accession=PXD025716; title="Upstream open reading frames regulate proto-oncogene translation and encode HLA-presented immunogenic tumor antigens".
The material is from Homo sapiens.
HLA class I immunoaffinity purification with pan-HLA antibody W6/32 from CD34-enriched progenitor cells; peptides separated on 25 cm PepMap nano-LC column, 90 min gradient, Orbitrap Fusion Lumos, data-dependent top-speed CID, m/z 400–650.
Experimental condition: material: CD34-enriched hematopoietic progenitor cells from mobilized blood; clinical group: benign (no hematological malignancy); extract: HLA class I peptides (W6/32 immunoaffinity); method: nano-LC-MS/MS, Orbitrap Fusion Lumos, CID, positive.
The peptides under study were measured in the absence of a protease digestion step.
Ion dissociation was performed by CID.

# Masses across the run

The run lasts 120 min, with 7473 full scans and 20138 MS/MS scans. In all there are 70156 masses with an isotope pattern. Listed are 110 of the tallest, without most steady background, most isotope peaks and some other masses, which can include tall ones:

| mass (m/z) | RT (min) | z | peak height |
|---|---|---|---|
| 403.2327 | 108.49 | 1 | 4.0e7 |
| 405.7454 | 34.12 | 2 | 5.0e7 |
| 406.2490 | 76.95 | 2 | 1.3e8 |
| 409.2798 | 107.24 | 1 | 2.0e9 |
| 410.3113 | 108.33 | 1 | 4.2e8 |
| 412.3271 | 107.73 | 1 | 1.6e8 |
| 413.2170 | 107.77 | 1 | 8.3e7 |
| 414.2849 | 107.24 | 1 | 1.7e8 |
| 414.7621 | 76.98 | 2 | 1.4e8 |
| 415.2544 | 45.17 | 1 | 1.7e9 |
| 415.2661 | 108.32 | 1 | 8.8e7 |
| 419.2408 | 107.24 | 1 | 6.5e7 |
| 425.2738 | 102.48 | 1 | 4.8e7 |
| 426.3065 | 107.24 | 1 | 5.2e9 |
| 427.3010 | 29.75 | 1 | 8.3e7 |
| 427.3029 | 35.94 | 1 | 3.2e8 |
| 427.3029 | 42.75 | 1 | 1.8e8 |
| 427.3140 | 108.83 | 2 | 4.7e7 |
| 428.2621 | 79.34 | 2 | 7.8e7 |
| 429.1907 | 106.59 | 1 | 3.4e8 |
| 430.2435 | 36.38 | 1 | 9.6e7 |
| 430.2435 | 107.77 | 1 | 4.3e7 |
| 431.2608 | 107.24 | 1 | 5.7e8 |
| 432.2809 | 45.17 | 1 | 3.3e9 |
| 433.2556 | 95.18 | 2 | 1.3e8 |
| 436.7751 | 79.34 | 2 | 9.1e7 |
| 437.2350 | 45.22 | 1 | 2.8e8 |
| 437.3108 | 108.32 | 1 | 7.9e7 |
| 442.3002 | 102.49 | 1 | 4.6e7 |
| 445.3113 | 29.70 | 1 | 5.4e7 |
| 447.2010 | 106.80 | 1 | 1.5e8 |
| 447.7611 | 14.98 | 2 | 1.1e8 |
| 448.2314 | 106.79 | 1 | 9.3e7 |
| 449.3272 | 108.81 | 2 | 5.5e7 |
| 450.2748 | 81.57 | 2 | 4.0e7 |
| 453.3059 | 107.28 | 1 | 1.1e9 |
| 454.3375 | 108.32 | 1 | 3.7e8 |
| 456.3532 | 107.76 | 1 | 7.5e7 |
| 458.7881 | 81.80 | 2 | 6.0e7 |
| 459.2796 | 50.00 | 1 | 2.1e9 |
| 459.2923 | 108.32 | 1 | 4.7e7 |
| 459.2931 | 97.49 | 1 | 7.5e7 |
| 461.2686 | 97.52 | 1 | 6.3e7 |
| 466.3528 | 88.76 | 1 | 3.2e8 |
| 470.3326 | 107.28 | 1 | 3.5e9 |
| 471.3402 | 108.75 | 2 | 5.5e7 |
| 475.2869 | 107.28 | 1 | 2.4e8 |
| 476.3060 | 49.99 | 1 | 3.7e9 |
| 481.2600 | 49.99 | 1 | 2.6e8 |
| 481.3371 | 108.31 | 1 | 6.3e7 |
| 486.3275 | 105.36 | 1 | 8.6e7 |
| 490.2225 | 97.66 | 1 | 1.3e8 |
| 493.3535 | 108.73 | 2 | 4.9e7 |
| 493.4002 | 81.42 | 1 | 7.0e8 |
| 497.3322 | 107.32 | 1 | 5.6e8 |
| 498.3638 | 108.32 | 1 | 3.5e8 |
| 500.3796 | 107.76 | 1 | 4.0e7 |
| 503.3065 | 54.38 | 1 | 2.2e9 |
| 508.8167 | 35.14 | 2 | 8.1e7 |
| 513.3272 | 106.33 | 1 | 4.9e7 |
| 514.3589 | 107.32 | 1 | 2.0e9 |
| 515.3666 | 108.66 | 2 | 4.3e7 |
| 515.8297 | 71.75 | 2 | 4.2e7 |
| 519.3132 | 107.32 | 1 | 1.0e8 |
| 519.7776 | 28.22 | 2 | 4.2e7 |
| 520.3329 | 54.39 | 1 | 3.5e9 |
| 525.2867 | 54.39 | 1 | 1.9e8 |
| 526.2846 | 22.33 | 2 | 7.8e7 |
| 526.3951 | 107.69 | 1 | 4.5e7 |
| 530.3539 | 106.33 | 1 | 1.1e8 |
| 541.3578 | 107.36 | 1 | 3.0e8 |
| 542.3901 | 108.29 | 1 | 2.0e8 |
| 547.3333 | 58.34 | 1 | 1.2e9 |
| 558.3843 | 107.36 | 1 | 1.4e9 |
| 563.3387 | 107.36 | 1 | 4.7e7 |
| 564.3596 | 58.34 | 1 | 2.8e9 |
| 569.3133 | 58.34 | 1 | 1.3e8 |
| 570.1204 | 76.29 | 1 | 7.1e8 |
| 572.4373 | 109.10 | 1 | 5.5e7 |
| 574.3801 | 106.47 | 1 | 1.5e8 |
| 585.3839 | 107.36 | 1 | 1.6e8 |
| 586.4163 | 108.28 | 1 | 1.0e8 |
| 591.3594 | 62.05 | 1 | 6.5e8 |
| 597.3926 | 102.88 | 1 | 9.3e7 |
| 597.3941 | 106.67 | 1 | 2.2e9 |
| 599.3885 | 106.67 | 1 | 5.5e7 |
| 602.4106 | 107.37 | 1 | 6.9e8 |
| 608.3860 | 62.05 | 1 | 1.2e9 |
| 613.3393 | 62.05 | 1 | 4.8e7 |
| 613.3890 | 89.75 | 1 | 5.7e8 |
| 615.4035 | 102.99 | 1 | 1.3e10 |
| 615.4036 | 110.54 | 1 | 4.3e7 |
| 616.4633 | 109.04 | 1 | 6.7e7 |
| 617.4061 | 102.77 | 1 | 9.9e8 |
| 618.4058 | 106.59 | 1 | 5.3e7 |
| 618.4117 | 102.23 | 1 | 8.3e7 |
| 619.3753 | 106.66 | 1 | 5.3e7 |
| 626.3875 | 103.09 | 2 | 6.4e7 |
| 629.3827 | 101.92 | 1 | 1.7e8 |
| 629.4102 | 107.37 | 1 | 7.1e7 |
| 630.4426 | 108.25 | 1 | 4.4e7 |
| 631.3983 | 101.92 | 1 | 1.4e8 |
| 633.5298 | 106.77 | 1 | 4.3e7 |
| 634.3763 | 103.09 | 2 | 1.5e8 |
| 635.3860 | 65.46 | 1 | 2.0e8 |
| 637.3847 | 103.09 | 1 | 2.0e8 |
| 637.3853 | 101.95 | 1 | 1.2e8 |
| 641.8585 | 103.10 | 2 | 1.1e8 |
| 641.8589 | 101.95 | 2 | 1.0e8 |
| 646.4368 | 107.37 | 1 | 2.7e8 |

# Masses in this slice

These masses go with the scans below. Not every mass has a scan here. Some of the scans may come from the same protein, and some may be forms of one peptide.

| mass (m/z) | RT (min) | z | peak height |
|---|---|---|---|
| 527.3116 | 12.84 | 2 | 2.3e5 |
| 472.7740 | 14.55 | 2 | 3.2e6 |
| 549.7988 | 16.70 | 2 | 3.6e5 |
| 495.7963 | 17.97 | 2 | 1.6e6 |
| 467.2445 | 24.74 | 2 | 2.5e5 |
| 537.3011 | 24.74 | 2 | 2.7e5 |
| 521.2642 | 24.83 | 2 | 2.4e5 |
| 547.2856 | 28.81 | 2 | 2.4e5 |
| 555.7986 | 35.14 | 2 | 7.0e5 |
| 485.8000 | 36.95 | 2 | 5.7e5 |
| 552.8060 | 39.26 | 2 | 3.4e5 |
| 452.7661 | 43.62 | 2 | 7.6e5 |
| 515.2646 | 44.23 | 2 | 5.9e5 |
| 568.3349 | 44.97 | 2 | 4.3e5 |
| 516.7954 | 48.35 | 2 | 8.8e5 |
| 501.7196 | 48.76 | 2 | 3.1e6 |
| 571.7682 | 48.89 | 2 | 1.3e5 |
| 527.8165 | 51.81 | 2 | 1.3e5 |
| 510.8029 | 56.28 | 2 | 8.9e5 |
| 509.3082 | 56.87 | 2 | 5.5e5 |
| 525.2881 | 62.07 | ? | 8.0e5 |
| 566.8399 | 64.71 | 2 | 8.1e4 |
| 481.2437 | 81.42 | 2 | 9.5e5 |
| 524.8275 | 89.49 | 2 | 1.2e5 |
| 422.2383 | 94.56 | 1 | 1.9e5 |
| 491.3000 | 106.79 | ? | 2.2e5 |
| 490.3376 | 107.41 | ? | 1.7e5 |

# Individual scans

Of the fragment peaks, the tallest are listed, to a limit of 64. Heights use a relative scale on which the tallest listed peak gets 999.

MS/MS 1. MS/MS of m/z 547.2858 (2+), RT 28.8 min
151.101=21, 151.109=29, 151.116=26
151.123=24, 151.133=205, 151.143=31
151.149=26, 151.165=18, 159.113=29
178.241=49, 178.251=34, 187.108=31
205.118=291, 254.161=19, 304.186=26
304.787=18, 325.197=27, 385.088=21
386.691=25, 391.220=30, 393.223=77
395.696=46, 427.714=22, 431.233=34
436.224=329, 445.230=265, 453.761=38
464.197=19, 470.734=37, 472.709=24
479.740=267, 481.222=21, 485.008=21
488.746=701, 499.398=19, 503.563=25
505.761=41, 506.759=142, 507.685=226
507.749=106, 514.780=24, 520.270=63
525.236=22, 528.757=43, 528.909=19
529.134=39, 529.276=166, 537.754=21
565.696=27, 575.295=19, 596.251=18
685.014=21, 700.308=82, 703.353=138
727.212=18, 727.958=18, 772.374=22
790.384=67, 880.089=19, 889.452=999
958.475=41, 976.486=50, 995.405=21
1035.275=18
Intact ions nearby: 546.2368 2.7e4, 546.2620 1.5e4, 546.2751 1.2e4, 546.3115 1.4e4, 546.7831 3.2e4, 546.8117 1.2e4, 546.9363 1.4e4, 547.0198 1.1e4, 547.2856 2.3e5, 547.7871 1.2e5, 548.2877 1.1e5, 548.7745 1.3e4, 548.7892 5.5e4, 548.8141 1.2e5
Rank 1: RPASYQSVSV
Estimated confidence: 99%
Protein: Serine racemase (SRR, Q9GZT4)
Explained peaks:
* 187.108 = y2-H2O
* 205.118 = y2
* 254.161 = b2
* 304.186 = y3
* 325.197 = b3
* 386.691 = b7-H2O++
* 391.220 = y4
* 395.696 = b7++
* 436.224 = b8-H2O++
* 445.230 = b8++
* 479.740 = b9-H2O++
* 488.746 = b9++
* 575.295 = b5
* 703.353 = b6
* 772.374 = b7-H2O
* 790.384 = b7
* 889.452 = b8
* 958.475 = b9-H2O
* 976.486 = b9

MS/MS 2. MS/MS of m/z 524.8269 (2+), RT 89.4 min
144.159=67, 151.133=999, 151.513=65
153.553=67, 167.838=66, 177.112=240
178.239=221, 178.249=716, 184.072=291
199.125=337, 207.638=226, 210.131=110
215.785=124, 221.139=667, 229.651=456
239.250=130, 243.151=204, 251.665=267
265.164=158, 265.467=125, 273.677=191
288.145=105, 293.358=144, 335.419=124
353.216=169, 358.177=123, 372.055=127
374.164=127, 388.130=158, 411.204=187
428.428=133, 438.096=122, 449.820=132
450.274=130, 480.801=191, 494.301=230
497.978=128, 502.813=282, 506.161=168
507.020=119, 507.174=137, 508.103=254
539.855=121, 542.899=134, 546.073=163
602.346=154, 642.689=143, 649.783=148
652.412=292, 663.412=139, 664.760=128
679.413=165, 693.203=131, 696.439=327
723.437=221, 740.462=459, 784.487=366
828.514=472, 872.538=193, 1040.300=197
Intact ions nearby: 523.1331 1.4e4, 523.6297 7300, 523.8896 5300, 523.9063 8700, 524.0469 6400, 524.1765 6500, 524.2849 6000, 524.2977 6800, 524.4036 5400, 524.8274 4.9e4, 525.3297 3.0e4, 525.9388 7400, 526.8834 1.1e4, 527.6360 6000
Rank 1: not identified

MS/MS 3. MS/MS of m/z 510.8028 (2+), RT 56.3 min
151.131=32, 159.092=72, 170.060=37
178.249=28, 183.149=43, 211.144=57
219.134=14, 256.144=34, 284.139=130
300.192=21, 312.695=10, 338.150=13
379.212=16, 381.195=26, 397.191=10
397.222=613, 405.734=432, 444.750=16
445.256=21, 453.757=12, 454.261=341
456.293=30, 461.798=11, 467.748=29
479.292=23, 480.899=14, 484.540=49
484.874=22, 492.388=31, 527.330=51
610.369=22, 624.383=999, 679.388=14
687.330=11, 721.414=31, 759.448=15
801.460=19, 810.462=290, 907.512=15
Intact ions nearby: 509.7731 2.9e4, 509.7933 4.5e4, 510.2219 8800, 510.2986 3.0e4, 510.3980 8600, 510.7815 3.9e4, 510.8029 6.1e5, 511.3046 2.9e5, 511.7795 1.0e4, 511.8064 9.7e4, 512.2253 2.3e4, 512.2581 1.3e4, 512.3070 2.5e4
Rank 1: LPWPARPAL
Estimated confidence: 99%
Protein: BLOC-2 complex member HPS6 (HPS6, Q86YV9)
Explained peaks:
* 159.092 = immonium W
* 183.149 = a2
* 211.144 = b2
* 256.144 = int(PW-CO)
* 284.139 = int(PW)
* 300.192 = y3
* 312.695 = y6++
* 379.212 = b3-H2O
* 397.222 = b3
* 405.734 = y7++
* 445.256 = b8++
* 454.261 = y8++
* 456.293 = y4
* 527.330 = y5
* 624.383 = y6
* 721.414 = b6
* 810.462 = y7
* 907.512 = y8

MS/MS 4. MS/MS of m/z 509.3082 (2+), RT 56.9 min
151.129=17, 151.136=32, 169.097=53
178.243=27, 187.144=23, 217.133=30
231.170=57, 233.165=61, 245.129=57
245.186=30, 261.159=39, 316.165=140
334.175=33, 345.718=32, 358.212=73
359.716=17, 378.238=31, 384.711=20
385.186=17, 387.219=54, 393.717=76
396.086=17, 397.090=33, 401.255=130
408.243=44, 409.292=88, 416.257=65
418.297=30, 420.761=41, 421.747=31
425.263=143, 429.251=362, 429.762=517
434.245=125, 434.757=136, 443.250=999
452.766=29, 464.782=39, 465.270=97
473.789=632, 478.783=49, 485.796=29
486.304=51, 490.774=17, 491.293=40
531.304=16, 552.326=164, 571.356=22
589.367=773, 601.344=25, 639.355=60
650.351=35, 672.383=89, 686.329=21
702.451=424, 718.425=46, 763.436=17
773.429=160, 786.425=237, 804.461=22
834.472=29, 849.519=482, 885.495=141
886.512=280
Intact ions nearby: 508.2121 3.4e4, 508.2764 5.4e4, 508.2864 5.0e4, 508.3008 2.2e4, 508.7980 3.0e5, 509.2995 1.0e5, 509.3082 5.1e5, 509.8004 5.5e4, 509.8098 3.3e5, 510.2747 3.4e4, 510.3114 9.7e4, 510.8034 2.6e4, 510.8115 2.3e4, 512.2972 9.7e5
Rank 1: APFLSRTLL
Estimated confidence: 99%
Protein: Lipopolysaccharide-responsive and beige-like anchor protein (LRBA, P50851) (or a close relative)
Explained peaks:
* 169.097 = b2
* 217.133 = int(PF-CO)
* 233.165 = int(FL-CO)
* 245.129 = int(PF)
* 245.186 = y2
* 261.159 = int(FL)
* 316.165 = b3
* 358.212 = int(PFL)
* 387.219 = b7++
* 401.255 = a4
* 416.257 = y7-H2O++
* 425.263 = y7++
* 429.251 = b4
* 434.757 = b8-H2O++
* 464.782 = y8-H2O++
* 473.789 = y8++
* 571.356 = y5-H2O
* 589.367 = y5
* 601.344 = int(PFLSR)
* 672.383 = b6
* 702.451 = y6
* 773.429 = b7
* 849.519 = y7
* 886.512 = b8

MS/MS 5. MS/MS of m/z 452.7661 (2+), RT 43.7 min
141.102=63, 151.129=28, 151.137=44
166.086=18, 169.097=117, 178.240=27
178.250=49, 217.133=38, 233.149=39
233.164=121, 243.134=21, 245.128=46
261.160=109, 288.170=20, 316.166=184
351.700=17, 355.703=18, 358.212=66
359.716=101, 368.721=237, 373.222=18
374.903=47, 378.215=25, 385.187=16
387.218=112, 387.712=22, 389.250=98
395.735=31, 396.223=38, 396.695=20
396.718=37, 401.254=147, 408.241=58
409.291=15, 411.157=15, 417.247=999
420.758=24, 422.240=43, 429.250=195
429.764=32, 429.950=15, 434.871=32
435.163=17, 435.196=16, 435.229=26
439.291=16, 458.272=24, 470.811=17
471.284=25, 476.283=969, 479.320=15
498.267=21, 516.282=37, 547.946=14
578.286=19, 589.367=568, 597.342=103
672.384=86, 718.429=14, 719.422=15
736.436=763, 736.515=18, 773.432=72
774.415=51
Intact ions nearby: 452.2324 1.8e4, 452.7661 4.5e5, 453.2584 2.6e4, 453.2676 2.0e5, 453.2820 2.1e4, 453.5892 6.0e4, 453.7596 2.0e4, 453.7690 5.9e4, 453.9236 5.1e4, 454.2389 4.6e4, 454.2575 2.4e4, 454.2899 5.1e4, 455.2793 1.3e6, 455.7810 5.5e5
Relative to scan 4, the neutral mass is about 113.08 Da lighter. Recurring here: that scan's b2, b3, b4, b6, b7 and b7++. Moved by the same mass, divided by the ion's charge: scan 4's y5 to 476.283 (y4 here), y6 to 589.367 (y5 here), y7 to 736.436 (y6 here), y7++ to 368.721 (y6++ here), y8++ to 417.247 (y7++ here).
Rank 1: APFLSRTL
Estimated confidence: 99%
Protein: Lipopolysaccharide-responsive and beige-like anchor protein (LRBA, P50851) (or a close relative)
Explained peaks:
* 141.102 = a2
* 169.097 = b2
* 217.133 = int(PF-CO)
* 233.149 = y2
* 233.164 = int(FL-CO)
* 245.128 = int(PF)
* 261.160 = int(FL)
* 288.170 = a3
* 316.166 = b3
* 358.212 = int(PFL)
* 359.716 = y6-H2O++
* 368.721 = y6++
* 378.215 = b7-H2O++
* 387.218 = b7++
* 389.250 = y3
* 401.254 = a4
* 408.241 = y7-H2O++
* 417.247 = y7++
* 429.250 = b4
* 458.272 = y4-H2O
* 476.283 = y4
* 498.267 = b5-H2O
* 516.282 = b5
* 589.367 = y5
* 672.384 = b6
* 718.429 = y6-H2O
* 736.436 = y6
* 773.432 = b7

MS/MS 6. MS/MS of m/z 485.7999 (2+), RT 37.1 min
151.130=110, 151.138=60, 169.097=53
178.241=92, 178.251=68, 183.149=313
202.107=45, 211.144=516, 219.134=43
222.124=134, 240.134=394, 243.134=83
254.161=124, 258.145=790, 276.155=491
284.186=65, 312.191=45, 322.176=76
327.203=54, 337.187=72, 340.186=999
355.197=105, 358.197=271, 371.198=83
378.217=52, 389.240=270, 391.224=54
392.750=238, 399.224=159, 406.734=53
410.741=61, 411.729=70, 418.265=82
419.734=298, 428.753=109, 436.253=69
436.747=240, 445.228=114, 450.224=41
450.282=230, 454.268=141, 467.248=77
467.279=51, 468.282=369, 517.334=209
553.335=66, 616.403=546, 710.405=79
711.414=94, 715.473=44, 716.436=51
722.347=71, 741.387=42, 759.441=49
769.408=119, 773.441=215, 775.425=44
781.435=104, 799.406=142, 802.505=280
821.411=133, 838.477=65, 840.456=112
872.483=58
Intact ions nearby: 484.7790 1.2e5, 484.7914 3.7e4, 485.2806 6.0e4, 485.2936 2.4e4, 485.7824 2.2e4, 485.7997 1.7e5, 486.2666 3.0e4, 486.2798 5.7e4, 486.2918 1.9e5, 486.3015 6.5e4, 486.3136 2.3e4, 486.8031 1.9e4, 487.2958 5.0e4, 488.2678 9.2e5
Rank 1: APSVVVKGTL
Estimated confidence: 99%
Protein: Lipopolysaccharide-responsive and beige-like anchor protein (LRBA, P50851)
Explained peaks:
* 169.097 = b2
* 327.203 = a4
* 337.187 = b4-H2O
* 355.197 = b4
* 392.750 = y8-H2O++
* 418.265 = y4
* 436.253 = b5-H2O
* 450.282 = y9++
* 454.268 = b5
* 517.334 = y5
* 553.335 = b6
* 616.403 = y6
* 715.473 = y7
* 802.505 = y8

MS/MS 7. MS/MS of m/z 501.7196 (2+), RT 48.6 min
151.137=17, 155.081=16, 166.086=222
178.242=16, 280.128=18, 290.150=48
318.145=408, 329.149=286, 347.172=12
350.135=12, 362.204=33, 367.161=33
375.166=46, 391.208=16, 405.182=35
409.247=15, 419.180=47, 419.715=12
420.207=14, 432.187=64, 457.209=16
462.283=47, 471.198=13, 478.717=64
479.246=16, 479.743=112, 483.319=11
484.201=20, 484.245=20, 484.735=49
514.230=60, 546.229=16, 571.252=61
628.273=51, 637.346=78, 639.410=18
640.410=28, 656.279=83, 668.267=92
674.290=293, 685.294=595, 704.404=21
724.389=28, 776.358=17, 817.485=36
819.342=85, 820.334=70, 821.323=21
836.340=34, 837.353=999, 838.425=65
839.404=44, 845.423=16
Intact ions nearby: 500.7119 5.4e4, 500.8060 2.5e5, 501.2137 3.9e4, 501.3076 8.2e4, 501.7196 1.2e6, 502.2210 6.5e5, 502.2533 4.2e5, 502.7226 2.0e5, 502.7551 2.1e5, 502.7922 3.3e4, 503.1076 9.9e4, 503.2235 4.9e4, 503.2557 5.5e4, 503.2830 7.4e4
Rank 1: GPYGGGGQYF
Estimated confidence: 99%
Protein: Heterogeneous nuclear ribonucleoprotein A1 (HNRNPA1, P09651) (or a close relative)
Explained peaks:
* 155.081 = b2
* 166.086 = y1
* 290.150 = a3
* 318.145 = b3
* 329.149 = y2
* 347.172 = a4
* 375.166 = b4
* 432.187 = b5
* 457.209 = y3
* 471.198 = b6-H2O
* 514.230 = y4
* 546.229 = b7
* 571.252 = y5
* 628.273 = y6
* 656.279 = b8-H2O
* 668.267 = y7-NH3
* 674.290 = b8
* 685.294 = y7
* 819.342 = b9-H2O
* 837.353 = b9

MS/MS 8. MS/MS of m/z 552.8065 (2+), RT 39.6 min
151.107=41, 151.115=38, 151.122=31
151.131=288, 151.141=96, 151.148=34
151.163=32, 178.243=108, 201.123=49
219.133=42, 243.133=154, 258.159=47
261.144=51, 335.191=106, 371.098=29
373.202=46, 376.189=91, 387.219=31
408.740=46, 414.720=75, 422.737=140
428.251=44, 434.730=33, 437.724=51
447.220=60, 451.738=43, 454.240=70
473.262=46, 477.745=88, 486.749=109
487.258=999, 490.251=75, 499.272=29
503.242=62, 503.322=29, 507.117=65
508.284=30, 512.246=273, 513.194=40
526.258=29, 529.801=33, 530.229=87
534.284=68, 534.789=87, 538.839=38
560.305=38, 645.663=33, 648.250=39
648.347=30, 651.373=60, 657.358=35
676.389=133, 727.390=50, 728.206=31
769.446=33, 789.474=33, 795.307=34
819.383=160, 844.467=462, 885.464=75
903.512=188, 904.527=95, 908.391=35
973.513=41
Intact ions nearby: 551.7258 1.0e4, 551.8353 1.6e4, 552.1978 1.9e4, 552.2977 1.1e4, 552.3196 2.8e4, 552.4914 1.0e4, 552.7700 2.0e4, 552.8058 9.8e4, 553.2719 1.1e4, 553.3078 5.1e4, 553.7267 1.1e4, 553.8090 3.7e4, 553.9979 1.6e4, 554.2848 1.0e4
Rank 1: unknown
Part of the spectrum fits: APREPPPVEL, 2+, precursor 552.81. Ions: y2 261.144, b4 454.240, b6 648.347, y6 651.373, b8 844.467, b9 973.513

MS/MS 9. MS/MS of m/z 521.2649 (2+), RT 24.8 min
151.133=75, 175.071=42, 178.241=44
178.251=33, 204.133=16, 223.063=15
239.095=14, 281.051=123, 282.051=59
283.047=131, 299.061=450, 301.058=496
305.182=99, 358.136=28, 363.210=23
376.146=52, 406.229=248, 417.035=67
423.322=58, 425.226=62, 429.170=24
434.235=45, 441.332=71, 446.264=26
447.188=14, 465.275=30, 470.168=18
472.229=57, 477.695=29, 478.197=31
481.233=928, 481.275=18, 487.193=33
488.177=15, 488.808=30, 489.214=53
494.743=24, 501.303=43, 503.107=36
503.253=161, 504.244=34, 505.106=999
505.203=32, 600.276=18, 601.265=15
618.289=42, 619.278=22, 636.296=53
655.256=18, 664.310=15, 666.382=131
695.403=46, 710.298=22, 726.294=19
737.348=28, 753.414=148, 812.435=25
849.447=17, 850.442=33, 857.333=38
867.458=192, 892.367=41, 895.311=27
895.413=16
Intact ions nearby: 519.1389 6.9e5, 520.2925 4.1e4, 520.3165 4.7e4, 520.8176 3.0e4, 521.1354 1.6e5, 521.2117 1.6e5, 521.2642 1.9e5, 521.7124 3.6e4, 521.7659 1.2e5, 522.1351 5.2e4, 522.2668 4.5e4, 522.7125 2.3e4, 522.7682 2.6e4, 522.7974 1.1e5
Rank 1: SSNSFITTGK
Estimated confidence: 99%
Protein: Lipopolysaccharide-responsive and beige-like anchor protein (LRBA, P50851)
Explained peaks:
* 175.071 = b2
* 204.133 = y2
* 305.182 = y3
* 358.136 = b4-H2O
* 376.146 = b4
* 406.229 = y4
* 425.226 = y8-H2O++
* 434.235 = y8++
* 501.303 = y5-H2O
* 505.203 = b5-H2O
* 618.289 = b6-H2O
* 619.278 = b6-NH3
* 636.296 = b6
* 666.382 = y6
* 737.348 = b7
* 753.414 = y7
* 849.447 = y8-H2O
* 867.458 = y8
* 895.413 = b9
Probably co-isolated: SPMADRSM(+15.99)M, 2+, precursor 521.21. Ions: y5 655.256, y6 726.294, y7 857.333, b8 892.367

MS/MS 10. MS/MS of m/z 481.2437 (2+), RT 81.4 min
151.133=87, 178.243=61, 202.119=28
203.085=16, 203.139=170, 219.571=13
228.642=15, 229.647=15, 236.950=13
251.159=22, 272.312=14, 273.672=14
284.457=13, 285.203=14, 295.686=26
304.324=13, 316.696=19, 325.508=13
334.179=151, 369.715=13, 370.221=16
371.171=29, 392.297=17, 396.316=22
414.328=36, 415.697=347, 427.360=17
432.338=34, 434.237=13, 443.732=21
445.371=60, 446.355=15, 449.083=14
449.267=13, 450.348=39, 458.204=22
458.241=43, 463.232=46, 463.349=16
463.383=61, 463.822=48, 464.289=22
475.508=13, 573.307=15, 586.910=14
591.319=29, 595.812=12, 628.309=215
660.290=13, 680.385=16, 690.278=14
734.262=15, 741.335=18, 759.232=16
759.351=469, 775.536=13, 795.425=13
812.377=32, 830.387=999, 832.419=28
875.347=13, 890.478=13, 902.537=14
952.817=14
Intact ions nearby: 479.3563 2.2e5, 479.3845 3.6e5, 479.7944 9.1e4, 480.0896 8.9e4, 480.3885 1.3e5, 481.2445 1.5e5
Rank 1: SPWSGLMAL
Estimated confidence: 99%
Protein: Dolichyl-diphosphooligosaccharide--protein glycosyltransferase subunit STT3B (STT3B, Q8TCJ2)
Explained peaks:
* 203.085 = int(MA)
* 203.139 = y2
* 334.179 = y3
* 371.171 = b3
* 458.204 = b4
* 573.307 = y6-H2O
* 591.319 = y6
* 628.309 = b6
* 741.335 = b7-H2O
* 759.351 = b7
* 812.377 = b8-H2O
* 830.387 = b8

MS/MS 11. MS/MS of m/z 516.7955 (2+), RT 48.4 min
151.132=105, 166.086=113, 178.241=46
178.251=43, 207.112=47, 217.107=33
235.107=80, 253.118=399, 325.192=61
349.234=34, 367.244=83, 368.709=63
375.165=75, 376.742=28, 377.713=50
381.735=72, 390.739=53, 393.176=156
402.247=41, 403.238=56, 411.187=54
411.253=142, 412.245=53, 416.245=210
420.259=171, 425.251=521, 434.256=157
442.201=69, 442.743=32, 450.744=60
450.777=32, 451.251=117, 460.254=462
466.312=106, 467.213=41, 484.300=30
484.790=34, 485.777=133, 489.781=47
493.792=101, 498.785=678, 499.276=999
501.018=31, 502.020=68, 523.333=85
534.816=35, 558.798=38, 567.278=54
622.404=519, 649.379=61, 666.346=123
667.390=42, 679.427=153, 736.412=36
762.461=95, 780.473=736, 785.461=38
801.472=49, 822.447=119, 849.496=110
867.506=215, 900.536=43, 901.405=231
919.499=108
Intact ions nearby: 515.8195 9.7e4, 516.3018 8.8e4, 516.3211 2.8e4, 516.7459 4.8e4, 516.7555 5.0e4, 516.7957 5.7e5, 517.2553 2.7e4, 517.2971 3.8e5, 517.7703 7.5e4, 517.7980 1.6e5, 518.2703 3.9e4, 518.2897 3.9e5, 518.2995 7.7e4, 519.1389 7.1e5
Rank 1: LPRVGVGTSF
Estimated confidence: 99%
Protein: Lipopolysaccharide-responsive and beige-like anchor protein (LRBA, P50851)
Explained peaks:
* 166.086 = y1
* 235.107 = y2-H2O
* 253.118 = y2
* 349.234 = b3-H2O
* 367.244 = b3
* 381.735 = b8-H2O++
* 390.739 = b8++
* 393.176 = y4-H2O
* 411.187 = y4
* 425.251 = b9-H2O++
* 434.256 = b9++
* 451.251 = y9-H2O++
* 460.254 = y9++
* 466.312 = b4
* 523.333 = b5
* 567.278 = y6
* 622.404 = b6
* 666.346 = y7
* 679.427 = b7
* 762.461 = b8-H2O
* 780.473 = b8
* 822.447 = y8
* 849.496 = b9-H2O
* 867.506 = b9
* 919.499 = y9

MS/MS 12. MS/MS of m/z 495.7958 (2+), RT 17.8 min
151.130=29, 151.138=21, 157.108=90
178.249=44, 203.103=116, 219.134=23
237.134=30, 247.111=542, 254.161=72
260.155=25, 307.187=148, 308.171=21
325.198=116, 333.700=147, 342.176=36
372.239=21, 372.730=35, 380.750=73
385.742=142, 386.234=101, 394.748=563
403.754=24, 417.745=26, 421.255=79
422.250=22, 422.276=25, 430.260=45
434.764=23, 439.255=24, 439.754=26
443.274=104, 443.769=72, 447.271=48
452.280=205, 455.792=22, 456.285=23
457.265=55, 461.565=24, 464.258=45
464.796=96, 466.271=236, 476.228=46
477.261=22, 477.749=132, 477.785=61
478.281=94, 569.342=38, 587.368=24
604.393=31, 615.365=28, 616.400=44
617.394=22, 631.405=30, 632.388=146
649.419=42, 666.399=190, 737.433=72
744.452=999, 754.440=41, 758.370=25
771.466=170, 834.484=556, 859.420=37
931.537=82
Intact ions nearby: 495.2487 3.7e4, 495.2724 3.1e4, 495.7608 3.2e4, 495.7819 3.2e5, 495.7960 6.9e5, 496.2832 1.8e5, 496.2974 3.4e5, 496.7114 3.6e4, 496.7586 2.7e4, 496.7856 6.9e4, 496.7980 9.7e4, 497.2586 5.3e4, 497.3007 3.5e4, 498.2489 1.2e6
Rank 1: RPAPPLRPS
Estimated confidence: 99%
Protein: Rho guanine nucleotide exchange factor 6 (ARHGEF6, Q15052) (or a close relative)
Explained peaks:
* 203.103 = y2
* 237.134 = b2-NH3
* 254.161 = b2
* 260.155 = b5++
* 307.187 = b3-H2O
* 308.171 = b3-NH3
* 325.198 = b3
* 333.700 = y6++
* 342.176 = y3-NH3
* 385.742 = b7-H2O++
* 386.234 = b7-NH3++
* 394.748 = b7++
* 417.745 = y8++
* 422.250 = b4
* 434.764 = b8-NH3++
* 443.274 = b8++
* 569.342 = y5
* 604.393 = a6
* 615.365 = b6-NH3
* 632.388 = b6
* 666.399 = y6
* 737.433 = y7
* 771.466 = b7-NH3
* 834.484 = y8

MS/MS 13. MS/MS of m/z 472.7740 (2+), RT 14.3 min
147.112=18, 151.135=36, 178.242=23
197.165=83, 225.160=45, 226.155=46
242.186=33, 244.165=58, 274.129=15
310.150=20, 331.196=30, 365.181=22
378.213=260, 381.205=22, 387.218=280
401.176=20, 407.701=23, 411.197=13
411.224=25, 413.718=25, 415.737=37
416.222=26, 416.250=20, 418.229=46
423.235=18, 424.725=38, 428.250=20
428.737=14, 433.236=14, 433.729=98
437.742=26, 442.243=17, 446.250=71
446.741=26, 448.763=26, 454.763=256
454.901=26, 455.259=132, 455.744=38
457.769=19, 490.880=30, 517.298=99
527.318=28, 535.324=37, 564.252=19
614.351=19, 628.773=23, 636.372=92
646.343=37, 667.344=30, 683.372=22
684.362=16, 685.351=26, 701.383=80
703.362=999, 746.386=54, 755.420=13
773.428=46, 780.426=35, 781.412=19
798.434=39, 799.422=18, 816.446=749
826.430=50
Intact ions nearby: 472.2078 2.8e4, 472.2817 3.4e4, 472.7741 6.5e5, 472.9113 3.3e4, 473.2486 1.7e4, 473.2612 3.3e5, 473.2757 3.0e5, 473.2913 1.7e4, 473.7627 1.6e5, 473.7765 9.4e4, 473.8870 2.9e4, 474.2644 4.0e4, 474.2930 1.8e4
Rank 1: KIGEVSSPK
Estimated confidence: 99%
Protein: Replication factor C subunit 1 (RFC1, P35251)
Explained peaks:
* 147.112 = y1
* 225.160 = b2-NH3
* 226.155 = y2-H2O
* 242.186 = b2
* 244.165 = y2
* 331.196 = y3
* 411.224 = b4-NH3
* 418.229 = y4
* 428.250 = b4
* 517.298 = y5
* 527.318 = b5
* 614.351 = b6
* 646.343 = y6
* 683.372 = b7-H2O
* 684.362 = b7-NH3
* 685.351 = y7-H2O
* 701.383 = b7
* 703.362 = y7
* 780.426 = b8-H2O
* 781.412 = b8-NH3
* 798.434 = b8
* 799.422 = y8-NH3
* 816.446 = y8
Probably co-isolated: ATHTAFVAK, 2+, precursor 473.26. Ions: b3 310.150, b4 411.197, y5 535.324, y6 636.372, y7 773.428

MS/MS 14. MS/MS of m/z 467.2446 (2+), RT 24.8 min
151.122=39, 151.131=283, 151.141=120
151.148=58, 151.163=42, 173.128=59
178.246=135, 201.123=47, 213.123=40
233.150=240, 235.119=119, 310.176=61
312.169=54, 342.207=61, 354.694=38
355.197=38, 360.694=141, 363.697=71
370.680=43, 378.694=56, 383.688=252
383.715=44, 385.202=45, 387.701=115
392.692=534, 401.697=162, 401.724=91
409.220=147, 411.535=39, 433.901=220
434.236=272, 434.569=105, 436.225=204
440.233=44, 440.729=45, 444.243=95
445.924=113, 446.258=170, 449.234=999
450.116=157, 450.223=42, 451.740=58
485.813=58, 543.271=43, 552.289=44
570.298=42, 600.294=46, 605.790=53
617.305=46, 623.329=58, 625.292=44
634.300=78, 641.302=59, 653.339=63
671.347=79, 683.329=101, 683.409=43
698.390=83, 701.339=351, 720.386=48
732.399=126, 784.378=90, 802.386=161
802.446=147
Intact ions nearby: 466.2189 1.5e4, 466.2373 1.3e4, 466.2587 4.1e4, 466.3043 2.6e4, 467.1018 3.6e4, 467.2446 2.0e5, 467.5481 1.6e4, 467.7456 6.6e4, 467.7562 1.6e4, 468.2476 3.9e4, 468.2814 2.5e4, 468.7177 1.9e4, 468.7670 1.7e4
Rank 1: MPRGTGTTL
Estimated confidence: 99%
Protein: ATPase SWSAP1 (SWSAP1, Q6NVH7)
Explained peaks:
* 233.150 = y2
* 385.202 = b3
* 392.692 = b8-H2O++
* 401.697 = b8++
* 401.724 = y8++
* 543.271 = b5
* 570.298 = int(PRGTGT)
* 600.294 = b6
* 683.329 = b7-H2O
* 701.339 = b7
* 784.378 = b8-H2O
* 802.386 = b8
* 802.446 = y8

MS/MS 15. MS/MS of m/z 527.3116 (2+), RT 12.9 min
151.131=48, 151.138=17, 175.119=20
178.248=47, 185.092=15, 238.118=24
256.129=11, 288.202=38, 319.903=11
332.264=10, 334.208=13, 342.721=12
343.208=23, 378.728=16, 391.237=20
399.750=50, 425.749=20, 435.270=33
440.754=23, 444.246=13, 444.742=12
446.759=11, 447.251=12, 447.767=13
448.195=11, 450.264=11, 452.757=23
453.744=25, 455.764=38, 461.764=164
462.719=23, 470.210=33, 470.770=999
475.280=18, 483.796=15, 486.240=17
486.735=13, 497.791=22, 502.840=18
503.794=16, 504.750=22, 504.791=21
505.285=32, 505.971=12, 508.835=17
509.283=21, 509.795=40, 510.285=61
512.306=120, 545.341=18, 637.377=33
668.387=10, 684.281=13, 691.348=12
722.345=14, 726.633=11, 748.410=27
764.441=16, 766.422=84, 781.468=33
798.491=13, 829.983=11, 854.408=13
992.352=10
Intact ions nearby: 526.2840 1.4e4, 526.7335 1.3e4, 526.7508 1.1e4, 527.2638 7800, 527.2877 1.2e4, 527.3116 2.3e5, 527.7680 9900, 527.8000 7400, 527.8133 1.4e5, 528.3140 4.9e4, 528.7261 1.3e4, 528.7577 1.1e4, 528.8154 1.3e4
Rank 1: SPAPRKERL
Estimated confidence: 99%
Protein: Regulator of nonsense transcripts 3A (UPF3A, Q9H1J1)
Explained peaks:
* 185.092 = b2
* 238.118 = b3-H2O
* 256.129 = b3
* 288.202 = y2
* 391.237 = y6-NH3++
* 399.750 = y6++
* 435.270 = y7++
* 452.757 = b8-H2O++
* 461.764 = b8++
* 475.280 = y8-NH3++
* 483.796 = y8++
* 509.283 = b5
* 545.341 = y4
* 637.377 = b6
* 748.410 = b7-H2O
* 766.422 = b7
* 781.468 = y6-NH3
* 798.491 = y6

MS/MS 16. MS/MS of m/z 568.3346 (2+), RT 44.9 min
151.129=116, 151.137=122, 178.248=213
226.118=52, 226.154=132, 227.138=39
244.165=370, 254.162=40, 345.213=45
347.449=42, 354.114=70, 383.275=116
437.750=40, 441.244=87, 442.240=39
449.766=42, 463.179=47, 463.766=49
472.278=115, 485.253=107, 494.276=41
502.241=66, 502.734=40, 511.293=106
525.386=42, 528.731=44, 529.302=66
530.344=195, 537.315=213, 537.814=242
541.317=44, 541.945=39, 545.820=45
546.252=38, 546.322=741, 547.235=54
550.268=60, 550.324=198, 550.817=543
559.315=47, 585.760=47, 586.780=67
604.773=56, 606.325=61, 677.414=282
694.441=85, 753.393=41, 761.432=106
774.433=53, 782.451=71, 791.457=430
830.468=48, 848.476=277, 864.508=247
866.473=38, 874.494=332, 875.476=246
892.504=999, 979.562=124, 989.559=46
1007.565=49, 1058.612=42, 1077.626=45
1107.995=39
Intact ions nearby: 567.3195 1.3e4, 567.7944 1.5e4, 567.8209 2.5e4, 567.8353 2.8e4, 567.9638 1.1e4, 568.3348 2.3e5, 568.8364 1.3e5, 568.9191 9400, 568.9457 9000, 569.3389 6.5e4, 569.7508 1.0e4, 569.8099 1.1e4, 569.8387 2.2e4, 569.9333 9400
Rank 1: RILFFNTPK
Estimated confidence: 99%
Protein: 26S proteasome non-ATPase regulatory subunit 8 (PSMD8, P48556)
Explained peaks:
* 226.154 = y2-H2O
* 227.138 = y2-NH3
* 244.165 = y2
* 345.213 = y3
* 383.275 = b3
* 437.750 = b7-H2O++
* 441.244 = y4-H2O
* 530.344 = b4
* 606.325 = y5
* 677.414 = b5
* 753.393 = y6
* 774.433 = b6-NH3
* 791.457 = b6
* 864.508 = a7
* 866.473 = y7
* 874.494 = b7-H2O
* 875.476 = b7-NH3
* 892.504 = b7
* 979.562 = y8
* 989.559 = b8

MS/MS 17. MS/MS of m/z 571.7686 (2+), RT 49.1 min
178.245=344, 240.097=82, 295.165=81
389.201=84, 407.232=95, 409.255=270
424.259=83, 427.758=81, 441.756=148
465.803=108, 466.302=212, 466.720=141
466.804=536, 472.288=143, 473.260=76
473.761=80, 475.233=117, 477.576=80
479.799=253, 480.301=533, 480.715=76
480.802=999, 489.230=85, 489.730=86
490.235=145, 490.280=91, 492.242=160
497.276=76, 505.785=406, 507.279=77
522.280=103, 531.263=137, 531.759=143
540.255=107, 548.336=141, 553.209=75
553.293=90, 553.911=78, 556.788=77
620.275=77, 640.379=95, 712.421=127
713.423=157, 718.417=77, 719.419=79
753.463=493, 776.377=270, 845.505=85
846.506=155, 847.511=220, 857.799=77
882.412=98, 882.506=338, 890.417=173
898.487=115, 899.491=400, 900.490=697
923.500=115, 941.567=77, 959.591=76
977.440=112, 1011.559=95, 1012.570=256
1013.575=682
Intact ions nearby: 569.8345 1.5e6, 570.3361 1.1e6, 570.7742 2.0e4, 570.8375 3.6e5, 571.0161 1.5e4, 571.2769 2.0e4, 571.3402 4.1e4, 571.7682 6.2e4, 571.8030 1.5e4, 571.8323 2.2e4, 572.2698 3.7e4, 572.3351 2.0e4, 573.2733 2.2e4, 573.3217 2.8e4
Rank 1: YPDRIMNSF
Estimated confidence: 90%
Protein: Tubulin beta-1 chain (TUBB1, Q9H4B7)
Explained peaks:
* 480.715 = b8-NH3++
* 489.230 = b8++
* 489.730 = b8++ isotope
* 490.235 = y8++
* 776.377 = b6
* 882.412 = y7
* 890.417 = b7
* 977.440 = b8

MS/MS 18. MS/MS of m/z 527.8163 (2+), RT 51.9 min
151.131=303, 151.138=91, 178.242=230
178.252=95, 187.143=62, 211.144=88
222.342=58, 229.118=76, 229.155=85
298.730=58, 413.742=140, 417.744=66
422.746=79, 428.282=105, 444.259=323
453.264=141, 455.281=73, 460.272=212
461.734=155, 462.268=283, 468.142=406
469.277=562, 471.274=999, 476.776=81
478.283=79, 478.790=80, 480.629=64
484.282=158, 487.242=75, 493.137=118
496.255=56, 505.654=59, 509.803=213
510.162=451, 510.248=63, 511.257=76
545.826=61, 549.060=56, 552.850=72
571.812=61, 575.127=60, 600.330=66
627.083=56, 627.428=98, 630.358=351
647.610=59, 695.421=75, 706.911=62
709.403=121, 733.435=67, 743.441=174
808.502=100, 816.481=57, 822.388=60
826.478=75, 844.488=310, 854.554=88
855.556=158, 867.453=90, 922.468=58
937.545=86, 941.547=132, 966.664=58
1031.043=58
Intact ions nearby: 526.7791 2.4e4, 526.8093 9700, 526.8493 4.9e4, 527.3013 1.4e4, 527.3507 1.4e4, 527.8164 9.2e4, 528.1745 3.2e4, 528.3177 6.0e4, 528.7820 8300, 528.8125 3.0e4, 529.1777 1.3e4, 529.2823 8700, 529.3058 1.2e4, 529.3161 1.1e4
Rank 1: LPTINRLEV
Estimated confidence: 99%
Protein: Galectin-9 (LGALS9, O00182)
Explained peaks:
* 211.144 = b2
* 229.118 = y2-H2O
* 413.742 = y7-H2O++
* 422.746 = y7++
* 460.272 = b8-H2O++
* 462.268 = y8-H2O++
* 469.277 = b8++
* 471.274 = y8++
* 630.358 = y5
* 695.421 = b6
* 743.441 = y6
* 808.502 = b7
* 826.478 = y7-H2O
* 844.488 = y7
* 937.545 = b8
* 941.547 = y8

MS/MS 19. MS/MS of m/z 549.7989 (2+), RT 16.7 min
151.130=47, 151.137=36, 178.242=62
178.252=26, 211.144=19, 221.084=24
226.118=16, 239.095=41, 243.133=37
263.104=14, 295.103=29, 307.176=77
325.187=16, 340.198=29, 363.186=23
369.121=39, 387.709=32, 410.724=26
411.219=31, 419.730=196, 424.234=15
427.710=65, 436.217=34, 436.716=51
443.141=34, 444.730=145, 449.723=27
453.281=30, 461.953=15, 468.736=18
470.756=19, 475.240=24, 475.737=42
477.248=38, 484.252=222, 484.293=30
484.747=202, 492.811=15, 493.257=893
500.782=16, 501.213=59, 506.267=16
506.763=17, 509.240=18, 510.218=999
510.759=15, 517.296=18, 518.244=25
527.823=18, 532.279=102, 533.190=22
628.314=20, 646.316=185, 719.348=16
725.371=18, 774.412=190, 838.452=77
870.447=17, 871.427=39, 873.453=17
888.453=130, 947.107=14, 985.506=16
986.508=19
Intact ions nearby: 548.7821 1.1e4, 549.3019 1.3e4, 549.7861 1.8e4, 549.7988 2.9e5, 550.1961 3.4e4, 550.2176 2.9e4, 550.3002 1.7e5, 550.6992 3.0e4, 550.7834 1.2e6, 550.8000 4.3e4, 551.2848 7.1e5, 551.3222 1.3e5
Rank 1: LPNKNRDEL
Estimated confidence: 99%
Protein: Thromboxane-A synthase (TBXAS1, P24557)
Explained peaks:
* 211.144 = b2
* 243.133 = y2-H2O
* 307.176 = b3-H2O
* 325.187 = b3
* 340.198 = int(PNK)
* 387.709 = y6++
* 410.724 = b7-H2O++
* 411.219 = b7-NH3++
* 419.730 = b7++
* 436.217 = y7-NH3++
* 444.730 = y7++
* 453.281 = b4
* 475.737 = b8-NH3++
* 484.252 = b8++
* 484.747 = y8-NH3++
* 493.257 = y8++
* 646.316 = y5
* 725.371 = int(PNKNRD)
* 774.412 = y6
* 838.452 = b7
* 870.447 = y7-H2O
* 871.427 = y7-NH3
* 888.453 = y7
* 985.506 = y8
* 986.508 = y8 isotope

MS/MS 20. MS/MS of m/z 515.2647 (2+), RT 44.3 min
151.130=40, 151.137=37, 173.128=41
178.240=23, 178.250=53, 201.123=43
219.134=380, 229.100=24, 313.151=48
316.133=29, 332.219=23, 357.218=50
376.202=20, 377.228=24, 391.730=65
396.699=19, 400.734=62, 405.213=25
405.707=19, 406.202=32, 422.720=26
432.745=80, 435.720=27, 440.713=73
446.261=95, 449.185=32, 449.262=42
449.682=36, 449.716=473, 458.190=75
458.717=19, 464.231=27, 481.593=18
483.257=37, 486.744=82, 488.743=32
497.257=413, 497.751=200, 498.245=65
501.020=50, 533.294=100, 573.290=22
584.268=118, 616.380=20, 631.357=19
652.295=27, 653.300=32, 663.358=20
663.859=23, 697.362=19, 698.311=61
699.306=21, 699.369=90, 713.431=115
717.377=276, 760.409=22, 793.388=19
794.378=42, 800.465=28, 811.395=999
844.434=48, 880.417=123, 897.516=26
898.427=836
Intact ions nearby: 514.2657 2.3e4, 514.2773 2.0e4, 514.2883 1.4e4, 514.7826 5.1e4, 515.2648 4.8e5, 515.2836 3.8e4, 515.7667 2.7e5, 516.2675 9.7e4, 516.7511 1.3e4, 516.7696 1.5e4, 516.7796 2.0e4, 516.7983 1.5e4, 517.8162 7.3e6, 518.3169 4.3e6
Rank 1: SPQPSSNLSL
Estimated confidence: 99%
Protein: Nesprin-1 (SYNE1, Q8NF91)
Explained peaks:
* 201.123 = y2-H2O
* 219.134 = y2
* 313.151 = b3
* 332.219 = y3
* 446.261 = y4
* 533.294 = y5
* 584.268 = b6
* 698.311 = b7
* 699.369 = y7-H2O
* 717.377 = y7
* 793.388 = b8-H2O
* 811.395 = b8
* 880.417 = b9-H2O
* 898.427 = b9

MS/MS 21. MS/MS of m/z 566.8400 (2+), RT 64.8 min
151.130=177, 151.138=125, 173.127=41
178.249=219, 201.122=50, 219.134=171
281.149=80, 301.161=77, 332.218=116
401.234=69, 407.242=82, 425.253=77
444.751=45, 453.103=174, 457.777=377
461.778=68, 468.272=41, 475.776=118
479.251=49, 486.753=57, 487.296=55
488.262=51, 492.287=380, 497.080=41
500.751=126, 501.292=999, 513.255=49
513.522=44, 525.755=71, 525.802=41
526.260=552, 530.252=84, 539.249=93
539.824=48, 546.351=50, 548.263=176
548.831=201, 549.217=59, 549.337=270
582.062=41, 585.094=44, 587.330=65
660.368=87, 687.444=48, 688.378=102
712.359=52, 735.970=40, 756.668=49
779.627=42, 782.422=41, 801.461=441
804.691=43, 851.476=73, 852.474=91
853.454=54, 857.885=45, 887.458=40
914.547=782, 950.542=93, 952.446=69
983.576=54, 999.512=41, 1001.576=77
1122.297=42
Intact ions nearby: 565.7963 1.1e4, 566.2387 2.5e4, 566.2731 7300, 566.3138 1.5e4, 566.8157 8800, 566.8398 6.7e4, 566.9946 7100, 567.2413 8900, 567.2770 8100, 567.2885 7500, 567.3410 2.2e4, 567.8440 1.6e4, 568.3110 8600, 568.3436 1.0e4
Rank 1: RPAYVTILSL
Estimated confidence: 99%
Protein: Nuclear factor related to kappa-B-binding protein (NFRKB, Q6P4R8)
Explained peaks:
* 201.122 = y2-H2O
* 219.134 = y2
* 332.218 = y3
* 401.234 = b7++
* 457.777 = b8++
* 488.262 = b4
* 492.287 = b9-H2O++
* 501.292 = b9++
* 546.351 = y5
* 587.330 = b5
* 688.378 = b6
* 801.461 = b7
* 914.547 = b8
* 983.576 = b9-H2O
* 1001.576 = b9

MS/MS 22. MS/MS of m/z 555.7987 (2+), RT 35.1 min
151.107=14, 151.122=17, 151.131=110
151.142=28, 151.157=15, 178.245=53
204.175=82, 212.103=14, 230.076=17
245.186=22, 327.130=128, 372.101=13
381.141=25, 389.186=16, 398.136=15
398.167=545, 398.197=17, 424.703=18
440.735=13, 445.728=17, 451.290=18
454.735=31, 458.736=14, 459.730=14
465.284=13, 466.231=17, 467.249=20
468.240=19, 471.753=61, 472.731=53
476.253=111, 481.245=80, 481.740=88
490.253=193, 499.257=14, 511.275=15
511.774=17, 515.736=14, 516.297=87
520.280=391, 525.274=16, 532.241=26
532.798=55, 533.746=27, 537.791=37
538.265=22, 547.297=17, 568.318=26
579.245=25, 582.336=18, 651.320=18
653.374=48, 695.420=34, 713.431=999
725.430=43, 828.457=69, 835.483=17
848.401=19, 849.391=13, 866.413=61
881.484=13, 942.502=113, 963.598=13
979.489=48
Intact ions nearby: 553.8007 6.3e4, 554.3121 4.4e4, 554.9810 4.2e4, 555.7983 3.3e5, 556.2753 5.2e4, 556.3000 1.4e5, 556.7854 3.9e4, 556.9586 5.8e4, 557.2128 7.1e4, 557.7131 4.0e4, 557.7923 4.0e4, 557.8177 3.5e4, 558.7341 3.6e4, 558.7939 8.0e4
Rank 1: APNDPRGGTLL
Estimated confidence: 99%
Protein: Cleavage stimulation factor subunit 2 (CSTF2, P33240) (or a close relative)
Explained peaks:
* 212.103 = int(PN)
* 230.076 = int(ND)
* 245.186 = y2
* 327.130 = int(PND)
* 381.141 = b4-NH3
* 398.167 = b4
* 424.703 = b9-H2O++
* 471.753 = y9++
* 481.245 = b10-H2O++
* 481.740 = b10-NH3++
* 490.253 = b10++
* 511.275 = y10-H2O++
* 511.774 = y10-H2O++ isotope
* 520.280 = y10++
* 582.336 = int(PRGGTL)
* 651.320 = b6
* 695.420 = y7-H2O
* 713.431 = y7
* 828.457 = y8
* 848.401 = b9-H2O
* 849.391 = b9-NH3
* 866.413 = b9
* 942.502 = y9
* 979.489 = b10

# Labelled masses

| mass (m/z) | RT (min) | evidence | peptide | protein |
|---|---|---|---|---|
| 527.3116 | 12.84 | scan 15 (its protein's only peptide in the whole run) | SPAPRKERL | UPF3A (rests on one peptide) |
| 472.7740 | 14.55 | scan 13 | KIGEVSSPK | RFC1 |
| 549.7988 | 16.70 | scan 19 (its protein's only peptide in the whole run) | LPNKNRDEL | TBXAS1 (rests on one peptide) |
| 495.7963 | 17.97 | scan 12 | RPAPPLRPS | ARHGEF6 (or a close relative) |
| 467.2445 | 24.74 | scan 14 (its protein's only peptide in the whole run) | MPRGTGTTL | SWSAP1 (rests on one peptide) |
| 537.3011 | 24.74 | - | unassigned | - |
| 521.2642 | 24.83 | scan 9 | SSNSFITTGK | LRBA |
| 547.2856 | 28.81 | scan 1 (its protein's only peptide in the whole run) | RPASYQSVSV | SRR (rests on one peptide) |
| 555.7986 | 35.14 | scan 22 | APNDPRGGTLL | CSTF2 (or a close relative) |
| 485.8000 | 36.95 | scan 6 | APSVVVKGTL | LRBA |
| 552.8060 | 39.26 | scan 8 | unassigned | - |
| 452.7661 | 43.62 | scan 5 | APFLSRTL | LRBA (or a close relative) |
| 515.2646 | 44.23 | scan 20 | SPQPSSNLSL | SYNE1 |
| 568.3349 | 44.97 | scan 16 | RILFFNTPK | PSMD8 |
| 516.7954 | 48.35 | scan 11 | LPRVGVGTSF | LRBA |
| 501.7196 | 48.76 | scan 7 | GPYGGGGQYF | HNRNPA1 (or a close relative) |
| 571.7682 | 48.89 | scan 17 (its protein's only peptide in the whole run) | YPDRIMNSF | TUBB1 (rests on one peptide) |
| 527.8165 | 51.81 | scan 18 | LPTINRLEV | LGALS9 |
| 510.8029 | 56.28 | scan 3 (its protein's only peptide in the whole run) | LPWPARPAL | HPS6 (rests on one peptide) |
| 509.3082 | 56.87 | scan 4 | APFLSRTLL | LRBA (or a close relative) |
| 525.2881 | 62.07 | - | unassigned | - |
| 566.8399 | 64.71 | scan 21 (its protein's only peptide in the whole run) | RPAYVTILSL | NFRKB (rests on one peptide) |
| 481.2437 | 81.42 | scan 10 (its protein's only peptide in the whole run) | SPWSGLMAL | STT3B (rests on one peptide) |
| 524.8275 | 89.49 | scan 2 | unassigned | - |
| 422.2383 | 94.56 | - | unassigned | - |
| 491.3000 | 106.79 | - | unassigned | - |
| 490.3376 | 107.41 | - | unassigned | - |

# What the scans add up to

- Scans 4, 5, 6, 9 and 11: 5 peptides of Lipopolysaccharide-responsive and beige-like anchor protein (LRBA, P50851). These scans cover residues 1061-1070, 1819-1827, 2088-2097 and 2180-2189 of its 2863 residues. 2 of the peptides could also come from a close relative.